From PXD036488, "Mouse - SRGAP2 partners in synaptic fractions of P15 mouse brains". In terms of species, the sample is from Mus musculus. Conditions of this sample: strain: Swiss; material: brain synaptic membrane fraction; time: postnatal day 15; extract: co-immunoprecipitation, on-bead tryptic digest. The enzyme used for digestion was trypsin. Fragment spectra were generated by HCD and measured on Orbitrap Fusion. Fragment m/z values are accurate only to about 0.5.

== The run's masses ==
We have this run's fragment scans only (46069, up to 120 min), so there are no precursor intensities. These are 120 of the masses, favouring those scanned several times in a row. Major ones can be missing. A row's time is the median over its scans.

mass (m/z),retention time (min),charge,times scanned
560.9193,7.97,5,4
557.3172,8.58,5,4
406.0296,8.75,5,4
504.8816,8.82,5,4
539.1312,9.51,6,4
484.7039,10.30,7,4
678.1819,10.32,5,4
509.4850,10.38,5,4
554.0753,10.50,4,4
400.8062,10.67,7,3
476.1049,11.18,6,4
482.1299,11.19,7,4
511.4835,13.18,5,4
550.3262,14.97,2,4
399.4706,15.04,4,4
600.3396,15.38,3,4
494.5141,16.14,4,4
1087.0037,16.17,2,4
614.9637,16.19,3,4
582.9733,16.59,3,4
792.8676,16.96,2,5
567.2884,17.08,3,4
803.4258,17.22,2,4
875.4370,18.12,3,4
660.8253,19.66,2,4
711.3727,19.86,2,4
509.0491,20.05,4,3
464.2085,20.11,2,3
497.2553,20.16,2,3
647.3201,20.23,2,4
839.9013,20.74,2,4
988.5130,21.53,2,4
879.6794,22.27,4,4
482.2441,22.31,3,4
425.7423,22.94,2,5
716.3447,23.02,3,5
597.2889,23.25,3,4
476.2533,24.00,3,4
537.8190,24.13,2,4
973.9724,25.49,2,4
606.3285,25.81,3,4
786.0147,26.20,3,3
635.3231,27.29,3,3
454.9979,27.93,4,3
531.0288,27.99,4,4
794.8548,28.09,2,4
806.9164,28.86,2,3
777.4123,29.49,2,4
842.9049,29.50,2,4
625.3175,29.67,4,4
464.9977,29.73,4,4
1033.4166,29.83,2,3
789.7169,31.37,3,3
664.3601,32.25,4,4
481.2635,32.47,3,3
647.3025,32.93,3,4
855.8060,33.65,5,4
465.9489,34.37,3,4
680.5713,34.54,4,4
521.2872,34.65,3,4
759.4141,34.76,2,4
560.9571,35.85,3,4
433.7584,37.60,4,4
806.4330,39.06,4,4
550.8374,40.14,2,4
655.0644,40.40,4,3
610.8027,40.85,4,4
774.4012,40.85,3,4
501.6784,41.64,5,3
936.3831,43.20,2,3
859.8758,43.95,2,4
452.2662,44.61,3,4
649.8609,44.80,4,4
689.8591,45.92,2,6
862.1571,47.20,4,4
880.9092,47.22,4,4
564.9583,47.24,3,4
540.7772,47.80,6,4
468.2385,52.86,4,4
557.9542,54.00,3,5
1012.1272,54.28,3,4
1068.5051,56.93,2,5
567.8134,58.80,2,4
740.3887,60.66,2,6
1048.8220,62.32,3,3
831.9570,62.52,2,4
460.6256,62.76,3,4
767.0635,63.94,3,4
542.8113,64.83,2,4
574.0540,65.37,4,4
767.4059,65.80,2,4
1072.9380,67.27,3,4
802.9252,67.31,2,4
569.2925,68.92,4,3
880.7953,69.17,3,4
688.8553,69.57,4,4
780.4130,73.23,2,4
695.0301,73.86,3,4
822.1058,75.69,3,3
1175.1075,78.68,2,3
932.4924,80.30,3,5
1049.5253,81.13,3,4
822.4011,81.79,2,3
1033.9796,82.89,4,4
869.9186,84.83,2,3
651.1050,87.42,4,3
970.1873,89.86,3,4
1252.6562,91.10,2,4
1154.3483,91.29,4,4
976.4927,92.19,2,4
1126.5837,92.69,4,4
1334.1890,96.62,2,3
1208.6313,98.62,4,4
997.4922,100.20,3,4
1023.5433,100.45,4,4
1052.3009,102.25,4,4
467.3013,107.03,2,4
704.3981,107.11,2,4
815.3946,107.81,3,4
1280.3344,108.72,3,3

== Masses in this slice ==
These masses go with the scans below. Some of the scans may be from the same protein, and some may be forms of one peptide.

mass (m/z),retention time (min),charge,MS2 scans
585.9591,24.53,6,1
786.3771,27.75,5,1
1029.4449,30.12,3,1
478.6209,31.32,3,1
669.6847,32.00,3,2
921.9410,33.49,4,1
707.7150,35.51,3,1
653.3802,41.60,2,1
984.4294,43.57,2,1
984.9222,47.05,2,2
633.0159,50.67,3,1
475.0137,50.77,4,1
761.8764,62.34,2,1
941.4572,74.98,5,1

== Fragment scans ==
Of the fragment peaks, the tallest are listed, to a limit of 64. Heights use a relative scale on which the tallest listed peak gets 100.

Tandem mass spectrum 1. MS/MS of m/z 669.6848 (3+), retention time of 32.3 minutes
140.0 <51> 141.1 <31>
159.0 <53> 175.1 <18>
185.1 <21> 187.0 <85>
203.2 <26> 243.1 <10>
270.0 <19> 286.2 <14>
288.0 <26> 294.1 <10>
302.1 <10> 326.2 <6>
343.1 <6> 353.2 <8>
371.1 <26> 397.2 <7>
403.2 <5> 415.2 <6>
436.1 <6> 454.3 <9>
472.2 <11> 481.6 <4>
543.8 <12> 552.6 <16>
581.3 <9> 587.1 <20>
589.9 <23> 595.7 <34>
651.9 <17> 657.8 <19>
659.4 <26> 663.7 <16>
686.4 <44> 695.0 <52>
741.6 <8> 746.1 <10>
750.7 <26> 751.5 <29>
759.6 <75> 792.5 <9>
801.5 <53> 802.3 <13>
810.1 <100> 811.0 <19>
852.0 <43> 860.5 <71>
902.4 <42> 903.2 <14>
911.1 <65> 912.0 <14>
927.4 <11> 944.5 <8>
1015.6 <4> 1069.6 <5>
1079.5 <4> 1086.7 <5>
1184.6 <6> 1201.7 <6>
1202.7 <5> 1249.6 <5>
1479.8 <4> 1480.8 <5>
Ion assignments: 175.1: y1, 288.0: y2, 1480.8: y12, 243.1: b2, 371.1: b6^2, 552.6: b9^2, 860.5: b14^2, 1015.6: y8-NH3, 581.3: y9-H2O^2, 1249.6: y10-NH3, 543.8: b9-H2O^2, 663.7: p-H2O^3
Match: ELHFTLSM[Oxidation]EVFLQQLR
Estimated confidence: highly likely

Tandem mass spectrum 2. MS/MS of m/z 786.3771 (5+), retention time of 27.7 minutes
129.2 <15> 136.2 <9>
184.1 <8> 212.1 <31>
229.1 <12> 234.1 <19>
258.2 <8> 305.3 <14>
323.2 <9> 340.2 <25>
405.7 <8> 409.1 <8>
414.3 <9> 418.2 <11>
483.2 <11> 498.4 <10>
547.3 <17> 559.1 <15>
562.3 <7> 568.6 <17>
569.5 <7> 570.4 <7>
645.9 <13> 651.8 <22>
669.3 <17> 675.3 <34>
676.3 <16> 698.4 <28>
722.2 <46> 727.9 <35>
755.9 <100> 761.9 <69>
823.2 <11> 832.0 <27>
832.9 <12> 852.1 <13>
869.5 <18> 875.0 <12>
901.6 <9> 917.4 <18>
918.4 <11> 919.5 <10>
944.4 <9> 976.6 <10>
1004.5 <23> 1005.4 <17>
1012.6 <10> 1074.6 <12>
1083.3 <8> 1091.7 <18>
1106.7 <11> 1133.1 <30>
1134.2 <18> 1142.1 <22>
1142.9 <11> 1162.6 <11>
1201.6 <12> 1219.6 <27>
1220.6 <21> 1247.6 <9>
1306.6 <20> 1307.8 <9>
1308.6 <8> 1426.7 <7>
Ion assignments: 234.1: y2, 305.3: y3, 418.2: y4, 547.3: y5, 675.3: y6, 917.4: y8, 1004.5: y9, 1162.6: y11, 1219.6: y12, 1306.6: y13, 409.1: b7^2, 852.1: b14^2, 1012.6: b17^2, 1091.7: b19^2, 727.9: b19^3, 1142.1: b20^2, 761.9: b20^3, 1247.6: b22^2, 129.2: y1-H2O, 1201.6: y12-H2O, 340.2: b3-NH3, 1133.1: b20-H2O^2, 136.2: imm Y, 676.3: y6 isotope, 918.4: y8 isotope, 1005.4: y9 isotope, 1220.6: y12 isotope, 1307.8: y13 isotope
Match: SRLYPQAQHSHYPHYSASATPNQSGGTSEIQELASK
Estimated confidence: almost certain

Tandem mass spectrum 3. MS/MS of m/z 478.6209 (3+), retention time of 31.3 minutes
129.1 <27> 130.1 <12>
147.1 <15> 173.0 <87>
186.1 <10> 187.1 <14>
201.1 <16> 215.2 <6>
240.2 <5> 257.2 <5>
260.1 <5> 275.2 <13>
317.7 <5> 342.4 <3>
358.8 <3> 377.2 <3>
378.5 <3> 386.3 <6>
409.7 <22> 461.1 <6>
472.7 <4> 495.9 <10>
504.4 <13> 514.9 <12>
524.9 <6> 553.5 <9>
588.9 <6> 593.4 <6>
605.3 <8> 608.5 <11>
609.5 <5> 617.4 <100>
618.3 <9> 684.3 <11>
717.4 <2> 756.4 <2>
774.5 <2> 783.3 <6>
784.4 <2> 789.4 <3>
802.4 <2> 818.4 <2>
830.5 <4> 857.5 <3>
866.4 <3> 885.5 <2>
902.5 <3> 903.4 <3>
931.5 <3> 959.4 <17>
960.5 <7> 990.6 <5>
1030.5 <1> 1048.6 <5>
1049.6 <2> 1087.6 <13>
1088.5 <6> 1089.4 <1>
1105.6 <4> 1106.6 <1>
Ion assignments: 147.1: y1, 275.2: y2, 1048.6: y8, 524.9: y8^2, 588.9: y9^2, 617.4: y10^2, 201.1: b2, 818.4: b7, 409.7: b7^2, 1030.5: b9, 129.1: y1-H2O, 257.2: y2-H2O, 608.5: y10-H2O^2, 240.2: b3-H2O, 173.0: a2, 472.7: p-H2O^3, 1049.6: y8 isotope
Match: SLGQIYRVLEKK
Estimated confidence: almost certain

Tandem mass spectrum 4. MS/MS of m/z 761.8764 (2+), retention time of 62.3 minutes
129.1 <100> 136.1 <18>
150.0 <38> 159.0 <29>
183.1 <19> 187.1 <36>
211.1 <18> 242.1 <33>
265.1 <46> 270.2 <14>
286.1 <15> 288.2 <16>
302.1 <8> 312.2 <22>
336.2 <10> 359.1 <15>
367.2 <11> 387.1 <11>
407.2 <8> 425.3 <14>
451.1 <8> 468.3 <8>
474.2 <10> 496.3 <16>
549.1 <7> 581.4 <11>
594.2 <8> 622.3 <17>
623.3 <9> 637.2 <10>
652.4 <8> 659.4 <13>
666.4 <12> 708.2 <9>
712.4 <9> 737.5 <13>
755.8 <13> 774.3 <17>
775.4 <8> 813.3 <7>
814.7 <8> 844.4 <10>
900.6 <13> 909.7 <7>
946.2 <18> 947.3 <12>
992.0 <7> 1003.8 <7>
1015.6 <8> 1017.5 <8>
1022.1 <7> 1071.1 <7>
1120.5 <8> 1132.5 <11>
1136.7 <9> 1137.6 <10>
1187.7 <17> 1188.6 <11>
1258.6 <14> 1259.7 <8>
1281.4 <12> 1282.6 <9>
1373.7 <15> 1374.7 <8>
Ion assignments: 150.0: y1, 265.1: y2, 336.2: y3, 451.1: y4, 1281.4: y12, 242.1: b2, 666.4: b6, 737.5: b7, 900.6: b8, 1015.6: b9, 1187.7: b11, 594.2: b11^2, 1258.6: b12, 1373.7: b13, 136.1: imm Y, 1188.6: b11 isotope, 1259.7: b12 isotope, 1282.6: y12 isotope, 1374.7: b13 isotope
Match: LKPLTLAYDGDADM
Estimated confidence: almost certain

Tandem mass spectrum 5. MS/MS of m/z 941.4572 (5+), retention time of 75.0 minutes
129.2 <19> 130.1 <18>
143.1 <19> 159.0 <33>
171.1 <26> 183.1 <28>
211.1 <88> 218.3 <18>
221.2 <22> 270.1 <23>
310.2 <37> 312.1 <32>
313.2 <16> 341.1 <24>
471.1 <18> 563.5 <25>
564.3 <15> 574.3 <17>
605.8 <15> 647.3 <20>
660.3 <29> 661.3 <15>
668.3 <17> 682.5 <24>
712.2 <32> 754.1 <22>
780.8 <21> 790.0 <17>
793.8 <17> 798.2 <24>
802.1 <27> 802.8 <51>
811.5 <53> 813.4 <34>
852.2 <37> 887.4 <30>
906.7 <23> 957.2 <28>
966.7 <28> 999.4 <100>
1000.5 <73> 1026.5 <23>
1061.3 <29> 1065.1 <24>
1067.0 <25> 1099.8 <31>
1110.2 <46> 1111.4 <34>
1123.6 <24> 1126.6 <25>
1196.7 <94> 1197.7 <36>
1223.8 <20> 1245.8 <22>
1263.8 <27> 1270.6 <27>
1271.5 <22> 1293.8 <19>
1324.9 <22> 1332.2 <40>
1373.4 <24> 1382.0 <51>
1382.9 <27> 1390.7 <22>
Ion assignments: no assignments
Match: no confident match

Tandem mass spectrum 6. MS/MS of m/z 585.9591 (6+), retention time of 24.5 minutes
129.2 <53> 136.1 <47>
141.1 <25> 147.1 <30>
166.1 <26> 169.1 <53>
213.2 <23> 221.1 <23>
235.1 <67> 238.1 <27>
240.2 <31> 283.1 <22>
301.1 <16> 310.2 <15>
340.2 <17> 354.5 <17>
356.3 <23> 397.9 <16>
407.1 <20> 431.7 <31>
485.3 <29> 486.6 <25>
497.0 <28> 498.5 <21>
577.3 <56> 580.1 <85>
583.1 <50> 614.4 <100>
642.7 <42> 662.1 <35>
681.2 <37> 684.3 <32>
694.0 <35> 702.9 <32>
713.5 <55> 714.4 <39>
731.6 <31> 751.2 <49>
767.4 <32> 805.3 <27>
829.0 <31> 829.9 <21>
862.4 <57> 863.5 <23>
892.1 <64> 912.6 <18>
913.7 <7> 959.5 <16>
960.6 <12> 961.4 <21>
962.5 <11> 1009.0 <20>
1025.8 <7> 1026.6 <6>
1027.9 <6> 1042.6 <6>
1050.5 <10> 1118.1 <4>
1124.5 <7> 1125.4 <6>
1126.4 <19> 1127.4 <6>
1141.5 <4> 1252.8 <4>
Ion assignments: 147.1: y1, 805.3: y6, 862.4: y7, 431.7: y7^2, 961.4: y8, 1124.5: y9, 1252.8: y10, 892.1: y15^2, 1009.0: y17^2, 1126.4: y19^2, 751.2: y19^3, 912.6: y23^3, 301.1: b4, 577.3: b17^3, 129.2: y1-H2O, 169.1: b2-H2O, 283.1: b4-H2O, 340.2: b5-H2O, 583.1: p-H2O^6, 136.1: imm Y, 863.5: y7 isotope, 962.5: y8 isotope, 1125.4: y9 isotope
Match: EGGGGSPAYHLPHPHPHPPQHAQYVGPYRLEK
Estimated confidence: almost certain

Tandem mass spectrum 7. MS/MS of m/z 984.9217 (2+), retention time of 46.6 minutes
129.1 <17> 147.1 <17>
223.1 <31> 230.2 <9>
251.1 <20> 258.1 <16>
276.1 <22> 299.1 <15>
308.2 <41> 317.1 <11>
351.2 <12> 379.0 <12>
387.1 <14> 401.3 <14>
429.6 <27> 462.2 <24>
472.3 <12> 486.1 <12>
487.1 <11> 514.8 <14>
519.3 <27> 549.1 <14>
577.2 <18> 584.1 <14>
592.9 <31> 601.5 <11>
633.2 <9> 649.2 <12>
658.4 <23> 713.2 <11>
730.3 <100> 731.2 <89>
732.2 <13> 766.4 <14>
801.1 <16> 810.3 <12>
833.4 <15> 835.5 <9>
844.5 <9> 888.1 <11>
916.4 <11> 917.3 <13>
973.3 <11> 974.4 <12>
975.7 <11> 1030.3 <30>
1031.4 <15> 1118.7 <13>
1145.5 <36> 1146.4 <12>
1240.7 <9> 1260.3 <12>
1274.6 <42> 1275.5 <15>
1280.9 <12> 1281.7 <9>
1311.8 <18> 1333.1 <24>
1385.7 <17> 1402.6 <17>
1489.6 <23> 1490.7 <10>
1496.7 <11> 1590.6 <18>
Ion assignments: 147.1: y1, 276.1: y2, 519.3: y4, 633.2: y5, 730.3: y6, 916.4: y7, 973.3: y8, 1030.3: y9, 1145.5: y10, 1274.6: y11, 1402.6: y12, 1489.6: y13, 1590.6: y14, 251.1: b2, 308.2: b3, 379.0: b4, 129.1: y1-H2O, 258.1: y2-H2O, 713.2: y6-NH3, 223.1: a2, 351.2: a4, 462.2: y3 or b5-H2O, 1031.4: y9 isotope, 1146.4: y10 isotope, 1275.5: y11 isotope, 1490.7: y13 isotope
Match: SYGATSQEN[Deamidated]GGWPNGWEK
Estimated confidence: highly likely
Other candidates: SYGATSQENGGWPN[Deamidated]GWEK (less likely)

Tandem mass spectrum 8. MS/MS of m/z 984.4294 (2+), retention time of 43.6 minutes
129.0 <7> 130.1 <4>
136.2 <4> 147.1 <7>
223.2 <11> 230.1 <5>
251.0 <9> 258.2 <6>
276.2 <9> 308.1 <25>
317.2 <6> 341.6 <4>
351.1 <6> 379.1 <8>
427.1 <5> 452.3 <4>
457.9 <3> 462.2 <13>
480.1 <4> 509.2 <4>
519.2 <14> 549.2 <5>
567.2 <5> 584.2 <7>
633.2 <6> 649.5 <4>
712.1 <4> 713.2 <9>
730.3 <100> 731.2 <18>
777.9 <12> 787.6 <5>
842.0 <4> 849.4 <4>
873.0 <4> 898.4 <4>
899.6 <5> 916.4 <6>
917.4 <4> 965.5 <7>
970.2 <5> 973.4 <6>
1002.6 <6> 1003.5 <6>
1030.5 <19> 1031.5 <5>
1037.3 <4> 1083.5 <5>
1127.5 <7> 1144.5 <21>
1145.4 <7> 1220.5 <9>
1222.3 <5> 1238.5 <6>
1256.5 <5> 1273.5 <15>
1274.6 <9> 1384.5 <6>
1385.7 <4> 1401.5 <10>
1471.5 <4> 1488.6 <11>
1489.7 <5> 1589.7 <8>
Relative to scan 7, the neutral mass is about 0.98 Da lighter. The peaks in common include scan 7's y1, y2, y4, y5, y6, y7, y8 and y9.
Ion assignments: 147.1: y1, 276.2: y2, 519.2: y4, 633.2: y5, 730.3: y6, 916.4: y7, 973.4: y8, 1030.5: y9, 1144.5: y10, 1273.5: y11, 1401.5: y12, 1488.6: y13, 1589.7: y14, 251.0: b2, 308.1: b3, 379.1: b4, 480.1: b5, 567.2: b6, 1238.5: b12, 129.0: y1-H2O, 258.2: y2-H2O, 713.2: y6-NH3, 898.4: y7-H2O, 1127.5: y10-NH3, 1256.5: y11-NH3, 1384.5: y12-NH3, 1471.5: y13-NH3, 549.2: b6-H2O, 1220.5: b12-H2O, 223.2: a2, 351.1: a4, 452.3: a5, 462.2: y3 or b5-H2O, 136.2: imm Y, 731.2: y6 isotope, 917.4: y7 isotope, 1031.5: y9 isotope, 1145.4: y10 isotope, 1274.6: y11 isotope, 1385.7: y12-NH3 isotope
Match: SYGATSQENGGWPNGWEK
Estimated confidence: almost certain

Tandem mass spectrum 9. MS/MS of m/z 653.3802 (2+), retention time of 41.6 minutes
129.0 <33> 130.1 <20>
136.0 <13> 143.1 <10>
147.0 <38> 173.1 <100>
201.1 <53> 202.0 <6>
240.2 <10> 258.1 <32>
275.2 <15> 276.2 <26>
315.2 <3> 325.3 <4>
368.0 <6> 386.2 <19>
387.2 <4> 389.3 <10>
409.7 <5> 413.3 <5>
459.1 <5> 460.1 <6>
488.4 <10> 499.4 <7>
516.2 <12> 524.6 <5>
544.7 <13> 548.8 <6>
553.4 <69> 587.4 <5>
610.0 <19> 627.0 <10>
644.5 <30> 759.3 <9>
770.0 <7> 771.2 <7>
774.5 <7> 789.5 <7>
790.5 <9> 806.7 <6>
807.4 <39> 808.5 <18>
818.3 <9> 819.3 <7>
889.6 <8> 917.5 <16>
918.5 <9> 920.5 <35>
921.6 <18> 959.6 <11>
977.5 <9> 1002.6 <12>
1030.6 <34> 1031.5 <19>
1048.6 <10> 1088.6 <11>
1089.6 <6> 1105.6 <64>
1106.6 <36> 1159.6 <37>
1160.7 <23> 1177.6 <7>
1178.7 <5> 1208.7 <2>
Against scan 3, the neutral mass is about 128.10 Da lighter. The peaks in common include that scan's b2, b7, b7^2, b9 and y1. Moved by the same mass, divided by the ion's charge: scan 3's y8 to 920.5 (y7 here), y10^2 to 553.4 (y9^2 here).
Ion assignments: 147.0: y1, 276.2: y2, 389.3: y3, 488.4: y4, 807.4: y6, 920.5: y7, 1048.6: y8, 1105.6: y9, 553.4: y9^2, 610.0: y10^2, 201.1: b2, 258.1: b3, 386.2: b4, 499.4: b5, 818.3: b7, 409.7: b7^2, 917.5: b8, 1030.6: b9, 1159.6: b10, 129.0: y1-H2O, 789.5: y6-H2O, 1088.6: y9-NH3, 240.2: b3-H2O, 368.0: b4-H2O, 173.1: a2, 889.6: a8, 1002.6: a9, 790.5: a7 or y6-NH3, 136.0: imm Y, 387.2: b4 isotope, 808.5: y6 isotope, 918.5: b8 isotope, 921.6: y7 isotope, 1031.5: b9 isotope, 1089.6: y9-NH3 isotope, 1106.6: y9 isotope, 1160.7: b10 isotope
Match: SLGQIYRVLEK
Estimated confidence: almost certain

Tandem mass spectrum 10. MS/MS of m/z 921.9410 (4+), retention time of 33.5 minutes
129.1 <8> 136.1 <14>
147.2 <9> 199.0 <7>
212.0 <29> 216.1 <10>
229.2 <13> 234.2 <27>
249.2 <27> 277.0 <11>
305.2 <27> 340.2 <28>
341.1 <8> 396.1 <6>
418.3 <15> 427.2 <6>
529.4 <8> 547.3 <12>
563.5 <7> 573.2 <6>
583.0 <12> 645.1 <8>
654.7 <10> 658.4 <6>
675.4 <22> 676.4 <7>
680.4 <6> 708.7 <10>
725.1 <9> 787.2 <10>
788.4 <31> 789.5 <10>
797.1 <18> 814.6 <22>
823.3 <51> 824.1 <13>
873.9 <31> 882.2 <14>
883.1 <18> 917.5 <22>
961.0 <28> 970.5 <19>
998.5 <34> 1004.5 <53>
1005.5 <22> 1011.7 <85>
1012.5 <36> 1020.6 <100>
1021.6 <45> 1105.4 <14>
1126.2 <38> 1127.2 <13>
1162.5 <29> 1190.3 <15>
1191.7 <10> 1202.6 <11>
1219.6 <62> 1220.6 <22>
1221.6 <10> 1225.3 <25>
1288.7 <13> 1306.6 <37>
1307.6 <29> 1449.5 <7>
Relative to scan 2, this peptide measures about 243.11 Da lighter. Recurring here: scan 2's y4, y5, y6, y8, y9, y11, y12 and y13. Shifted by that mass, divided by the ion's charge: that scan's b20^2 to 1020.6 (b18^2 here), b22^2 to 1126.2 (b20^2 here).
Ion assignments: 147.2: y1, 234.2: y2, 305.2: y3, 418.3: y4, 547.3: y5, 675.4: y6, 788.4: y7, 917.5: y8, 1004.5: y9, 1105.4: y10, 1162.5: y11, 1219.6: y12, 1306.6: y13, 873.9: y17^2, 277.0: b2, 573.2: b5, 1020.6: b18^2, 1126.2: b20^2, 1190.3: b21^2, 1449.5: b27^2, 129.1: y1-H2O, 216.1: y2-H2O, 529.4: y5-H2O, 658.4: y6-NH3, 1202.6: y12-NH3, 1288.7: y13-H2O, 1011.7: b18-H2O^2, 249.2: a2, 136.1: imm Y, 676.4: y6 isotope, 789.5: y7 isotope, 1005.5: y9 isotope, 1220.6: y12 isotope, 1307.6: y13 isotope
Match: LYPQAQHSHYPHYSASATPNQSGGTSEIQELASK
Estimated confidence: almost certain

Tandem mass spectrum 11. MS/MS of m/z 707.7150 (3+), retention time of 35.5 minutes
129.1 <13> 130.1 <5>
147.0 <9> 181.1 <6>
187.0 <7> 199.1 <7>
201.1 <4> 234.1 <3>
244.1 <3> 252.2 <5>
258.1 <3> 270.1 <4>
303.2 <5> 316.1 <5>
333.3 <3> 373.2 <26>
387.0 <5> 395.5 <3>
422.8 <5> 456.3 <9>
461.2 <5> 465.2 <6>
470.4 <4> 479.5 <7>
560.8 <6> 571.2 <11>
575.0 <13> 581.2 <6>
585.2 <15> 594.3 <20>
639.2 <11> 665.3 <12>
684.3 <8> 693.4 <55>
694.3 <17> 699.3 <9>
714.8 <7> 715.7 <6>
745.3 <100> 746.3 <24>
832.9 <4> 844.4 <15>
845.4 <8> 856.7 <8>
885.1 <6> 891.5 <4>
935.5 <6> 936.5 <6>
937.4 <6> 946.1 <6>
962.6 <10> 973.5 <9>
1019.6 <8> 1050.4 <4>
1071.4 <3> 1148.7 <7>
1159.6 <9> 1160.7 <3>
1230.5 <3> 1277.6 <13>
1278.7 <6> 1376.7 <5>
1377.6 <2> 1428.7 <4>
Ion assignments: 147.0: y1, 333.3: y3, 745.3: y8, 844.4: y9, 422.8: y9^2, 973.5: y10, 1159.6: y12, 1230.5: y13, 1428.7: y15, 714.8: y15^2, 594.3: b6, 693.4: b7, 891.5: b9, 962.6: b10, 1019.6: b11, 1148.7: b12, 575.0: b12^2, 1277.6: b13, 639.2: b13^2, 1376.7: b14, 129.1: y1-H2O, 316.1: y3-NH3, 571.2: y12-H2O^2, 373.2: y8^2 or y4-NH3, 694.3: b7 isotope, 746.3: y8 isotope, 845.4: y9 isotope, 1160.7: y12 isotope, 1278.7: b13 isotope, 1377.6: b14 isotope
Match: ARGPIVVPTAGEEVPGNSGSVK
Estimated confidence: almost certain

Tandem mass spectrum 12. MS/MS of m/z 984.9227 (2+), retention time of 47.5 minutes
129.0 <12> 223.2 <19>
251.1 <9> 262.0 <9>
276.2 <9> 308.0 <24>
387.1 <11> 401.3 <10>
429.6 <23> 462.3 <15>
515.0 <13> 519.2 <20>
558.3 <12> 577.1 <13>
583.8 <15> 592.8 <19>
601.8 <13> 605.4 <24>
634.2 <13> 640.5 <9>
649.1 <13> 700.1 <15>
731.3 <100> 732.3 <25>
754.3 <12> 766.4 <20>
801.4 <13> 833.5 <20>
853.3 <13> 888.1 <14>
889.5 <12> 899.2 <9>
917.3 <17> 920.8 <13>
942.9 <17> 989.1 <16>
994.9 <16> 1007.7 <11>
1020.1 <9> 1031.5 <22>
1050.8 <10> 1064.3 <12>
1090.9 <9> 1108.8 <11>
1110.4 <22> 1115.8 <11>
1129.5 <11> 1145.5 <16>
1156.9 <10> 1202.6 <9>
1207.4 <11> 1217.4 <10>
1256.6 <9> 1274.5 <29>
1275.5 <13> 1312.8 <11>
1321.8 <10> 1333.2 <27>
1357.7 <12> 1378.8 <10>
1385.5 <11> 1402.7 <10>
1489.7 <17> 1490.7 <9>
The same precursor as scan 7. A modification may sit on another residue here, which would move the fragments between the two sites. Shared peaks include scan 7's b2, b3, y2, y4, y10, y11, y12 and y13.
Ion assignments: 276.2: y2, 462.3: y3, 519.2: y4, 634.2: y5, 731.3: y6, 917.3: y7, 1031.5: y9, 1145.5: y10, 1274.5: y11, 1402.7: y12, 1489.7: y13, 251.1: b2, 308.0: b3, 129.0: y1-H2O, 1256.6: y11-H2O, 1385.5: y12-NH3, 223.2: a2, 732.3: y6 isotope, 1275.5: y11 isotope, 1490.7: y13 isotope
Match: SYGATSQENGGWPN[Deamidated]GWEK
Estimated confidence: almost certain

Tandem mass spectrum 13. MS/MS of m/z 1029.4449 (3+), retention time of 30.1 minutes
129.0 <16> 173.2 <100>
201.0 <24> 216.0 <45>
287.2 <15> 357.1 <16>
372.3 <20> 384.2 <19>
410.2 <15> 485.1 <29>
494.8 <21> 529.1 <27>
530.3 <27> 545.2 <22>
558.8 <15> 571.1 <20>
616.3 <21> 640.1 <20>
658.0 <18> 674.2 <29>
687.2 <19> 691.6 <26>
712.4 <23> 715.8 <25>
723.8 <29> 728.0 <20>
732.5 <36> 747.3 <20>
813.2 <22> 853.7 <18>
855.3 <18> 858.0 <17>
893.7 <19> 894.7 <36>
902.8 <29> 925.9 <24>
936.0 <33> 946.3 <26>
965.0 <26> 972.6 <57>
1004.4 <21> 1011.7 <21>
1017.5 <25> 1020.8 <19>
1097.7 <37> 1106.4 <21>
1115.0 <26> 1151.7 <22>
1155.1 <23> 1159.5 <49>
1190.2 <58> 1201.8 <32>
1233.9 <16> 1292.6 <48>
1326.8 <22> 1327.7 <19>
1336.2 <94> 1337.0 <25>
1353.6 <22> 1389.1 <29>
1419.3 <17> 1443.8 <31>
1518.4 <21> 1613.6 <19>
Ion assignments: 715.8: y6, 858.0: y15^2, 972.6: y18^2, 1097.7: y20^2, 732.5: y20^3, 1292.6: y24^2, 1336.2: y25^2, 1443.8: y27^2, 691.6: b7, 687.2: b14^2, 853.7: b17-H2O^2, 173.2: a2, 893.7: y16^2 or b9
Match: SISQSSTDSYSSAASYTDSSDDEVSPREK
Estimated confidence: highly likely

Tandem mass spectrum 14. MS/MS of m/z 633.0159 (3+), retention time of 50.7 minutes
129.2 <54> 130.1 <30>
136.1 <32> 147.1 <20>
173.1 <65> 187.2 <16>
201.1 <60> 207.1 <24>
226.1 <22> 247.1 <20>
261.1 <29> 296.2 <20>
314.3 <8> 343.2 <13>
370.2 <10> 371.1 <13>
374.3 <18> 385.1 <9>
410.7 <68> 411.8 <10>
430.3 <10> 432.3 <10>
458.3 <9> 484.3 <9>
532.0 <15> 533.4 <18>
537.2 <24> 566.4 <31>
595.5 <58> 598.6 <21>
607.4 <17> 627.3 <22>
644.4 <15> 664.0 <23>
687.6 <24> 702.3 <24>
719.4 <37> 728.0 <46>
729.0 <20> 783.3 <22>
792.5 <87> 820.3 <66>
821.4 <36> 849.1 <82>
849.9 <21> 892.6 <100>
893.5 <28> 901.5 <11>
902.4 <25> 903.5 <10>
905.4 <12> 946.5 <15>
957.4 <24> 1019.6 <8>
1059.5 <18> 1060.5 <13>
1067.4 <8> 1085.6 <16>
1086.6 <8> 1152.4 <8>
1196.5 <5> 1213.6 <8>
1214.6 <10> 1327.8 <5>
Ion assignments: 147.1: y1, 261.1: y3, 374.3: y4, 537.2: y5, 820.3: y7, 410.7: y7^2, 957.4: y8, 1085.6: y9, 1213.6: y10, 607.4: y10^2, 664.0: y11^2, 728.0: y12^2, 792.5: y13^2, 849.1: y14^2, 566.4: y14^3, 892.6: y15^2, 595.5: y15^3, 201.1: b2, 1196.5: y10-NH3, 1059.5: b9-H2O, 173.1: a2, 627.3: p-H2O^3, 136.1: imm Y, 821.4: y7 isotope, 1060.5: b9-H2O isotope, 1086.6: y9 isotope
Match: LSLEQIQKHPWYLGGK
Estimated confidence: almost certain

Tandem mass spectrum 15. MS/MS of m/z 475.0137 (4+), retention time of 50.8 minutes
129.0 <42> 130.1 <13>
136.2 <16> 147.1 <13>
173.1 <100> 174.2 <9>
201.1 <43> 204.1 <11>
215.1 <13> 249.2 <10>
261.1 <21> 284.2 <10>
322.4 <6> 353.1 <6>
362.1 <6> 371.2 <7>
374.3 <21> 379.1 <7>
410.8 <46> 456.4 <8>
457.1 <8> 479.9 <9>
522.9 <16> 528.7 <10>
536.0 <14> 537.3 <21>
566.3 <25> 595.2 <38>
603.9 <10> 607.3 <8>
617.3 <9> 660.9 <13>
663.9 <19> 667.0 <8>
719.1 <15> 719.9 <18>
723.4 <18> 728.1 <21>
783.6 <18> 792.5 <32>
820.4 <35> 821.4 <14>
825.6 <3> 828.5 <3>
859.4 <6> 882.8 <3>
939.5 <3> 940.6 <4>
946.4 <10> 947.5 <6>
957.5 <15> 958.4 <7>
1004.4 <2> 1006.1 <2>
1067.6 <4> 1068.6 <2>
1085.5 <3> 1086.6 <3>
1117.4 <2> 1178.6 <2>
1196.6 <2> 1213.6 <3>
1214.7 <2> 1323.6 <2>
The same neutral mass as scan 14, in a different charge state and at about the same time. Recurring here: scan 14's y9, y10, y10^2, y11^2, y12^2, y13^2, y14^3 and y15^3.
Ion assignments: 147.1: y1, 204.1: y2, 261.1: y3, 374.3: y4, 537.3: y5, 723.4: y6, 362.1: y6^2, 820.4: y7, 410.8: y7^2, 957.5: y8, 1085.5: y9, 1213.6: y10, 607.3: y10^2, 663.9: y11^2, 728.1: y12^2, 792.5: y13^2, 528.7: y13^3, 566.3: y14^3, 595.2: y15^3, 201.1: b2, 940.6: b8, 129.0: y1-H2O, 1196.6: y10-NH3, 783.6: y13-H2O^2, 173.1: a2, 136.2: imm Y, 821.4: y7 isotope, 958.4: y8 isotope, 1214.7: y10 isotope
Match: LSLEQIQKHPWYLGGK
Estimated confidence: almost certain

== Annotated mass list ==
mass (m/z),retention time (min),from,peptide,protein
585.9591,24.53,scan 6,EGGGGSPAYHLPHPHPHPPQHAQYVGPYRLEK,Brsk1
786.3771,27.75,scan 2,SRLYPQAQHSHYPHYSASATPNQSGGTSEIQELASK,Purg
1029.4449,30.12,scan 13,SISQSSTDSYSSAASYTDSSDDEVSPREK,Ahcyl1
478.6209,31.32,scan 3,SLGQIYRVLEKK,Slc17a6
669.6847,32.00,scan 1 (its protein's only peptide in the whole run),ELHFTLSM[Oxidation]EVFLQQLR,Dmxl1 (rests on one peptide)
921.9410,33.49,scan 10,LYPQAQHSHYPHYSASATPNQSGGTSEIQELASK,Purg
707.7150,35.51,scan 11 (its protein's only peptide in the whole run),ARGPIVVPTAGEEVPGNSGSVK,Agtpbp1 (rests on one peptide)
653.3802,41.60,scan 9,SLGQIYRVLEK,Slc17a6
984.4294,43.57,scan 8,SYGATSQENGGWPNGWEK,Slc17a6
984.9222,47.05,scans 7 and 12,SYGATSQENGGWPN[Deamidated]GWEK,Slc17a6
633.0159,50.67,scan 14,LSLEQIQKHPWYLGGK,Brsk1
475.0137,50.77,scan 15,LSLEQIQKHPWYLGGK,Brsk1
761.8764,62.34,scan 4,LKPLTLAYDGDADM,Thsd7a
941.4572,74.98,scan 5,unlabelled,-

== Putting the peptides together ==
- Scans 2 and 10: 2 peptides of Purine-rich element-binding protein gamma (Purg, Q8R4E6). These scans cover residues 31-66 of its 350 residues.
- Scans 3, 7, 8, 9 and 12: 3 peptides of Vesicular glutamate transporter 2 (Slc17a6, Q8BLE7). These scans cover residues 23-34 and 543-560 of its 582 residues.
- Scans 6, 14 and 15: 2 peptides of Serine/threonine-protein kinase BRSK1 (Brsk1, Q5RJI5). These scans cover residues 7-38 and 274-289 of its 778 residues.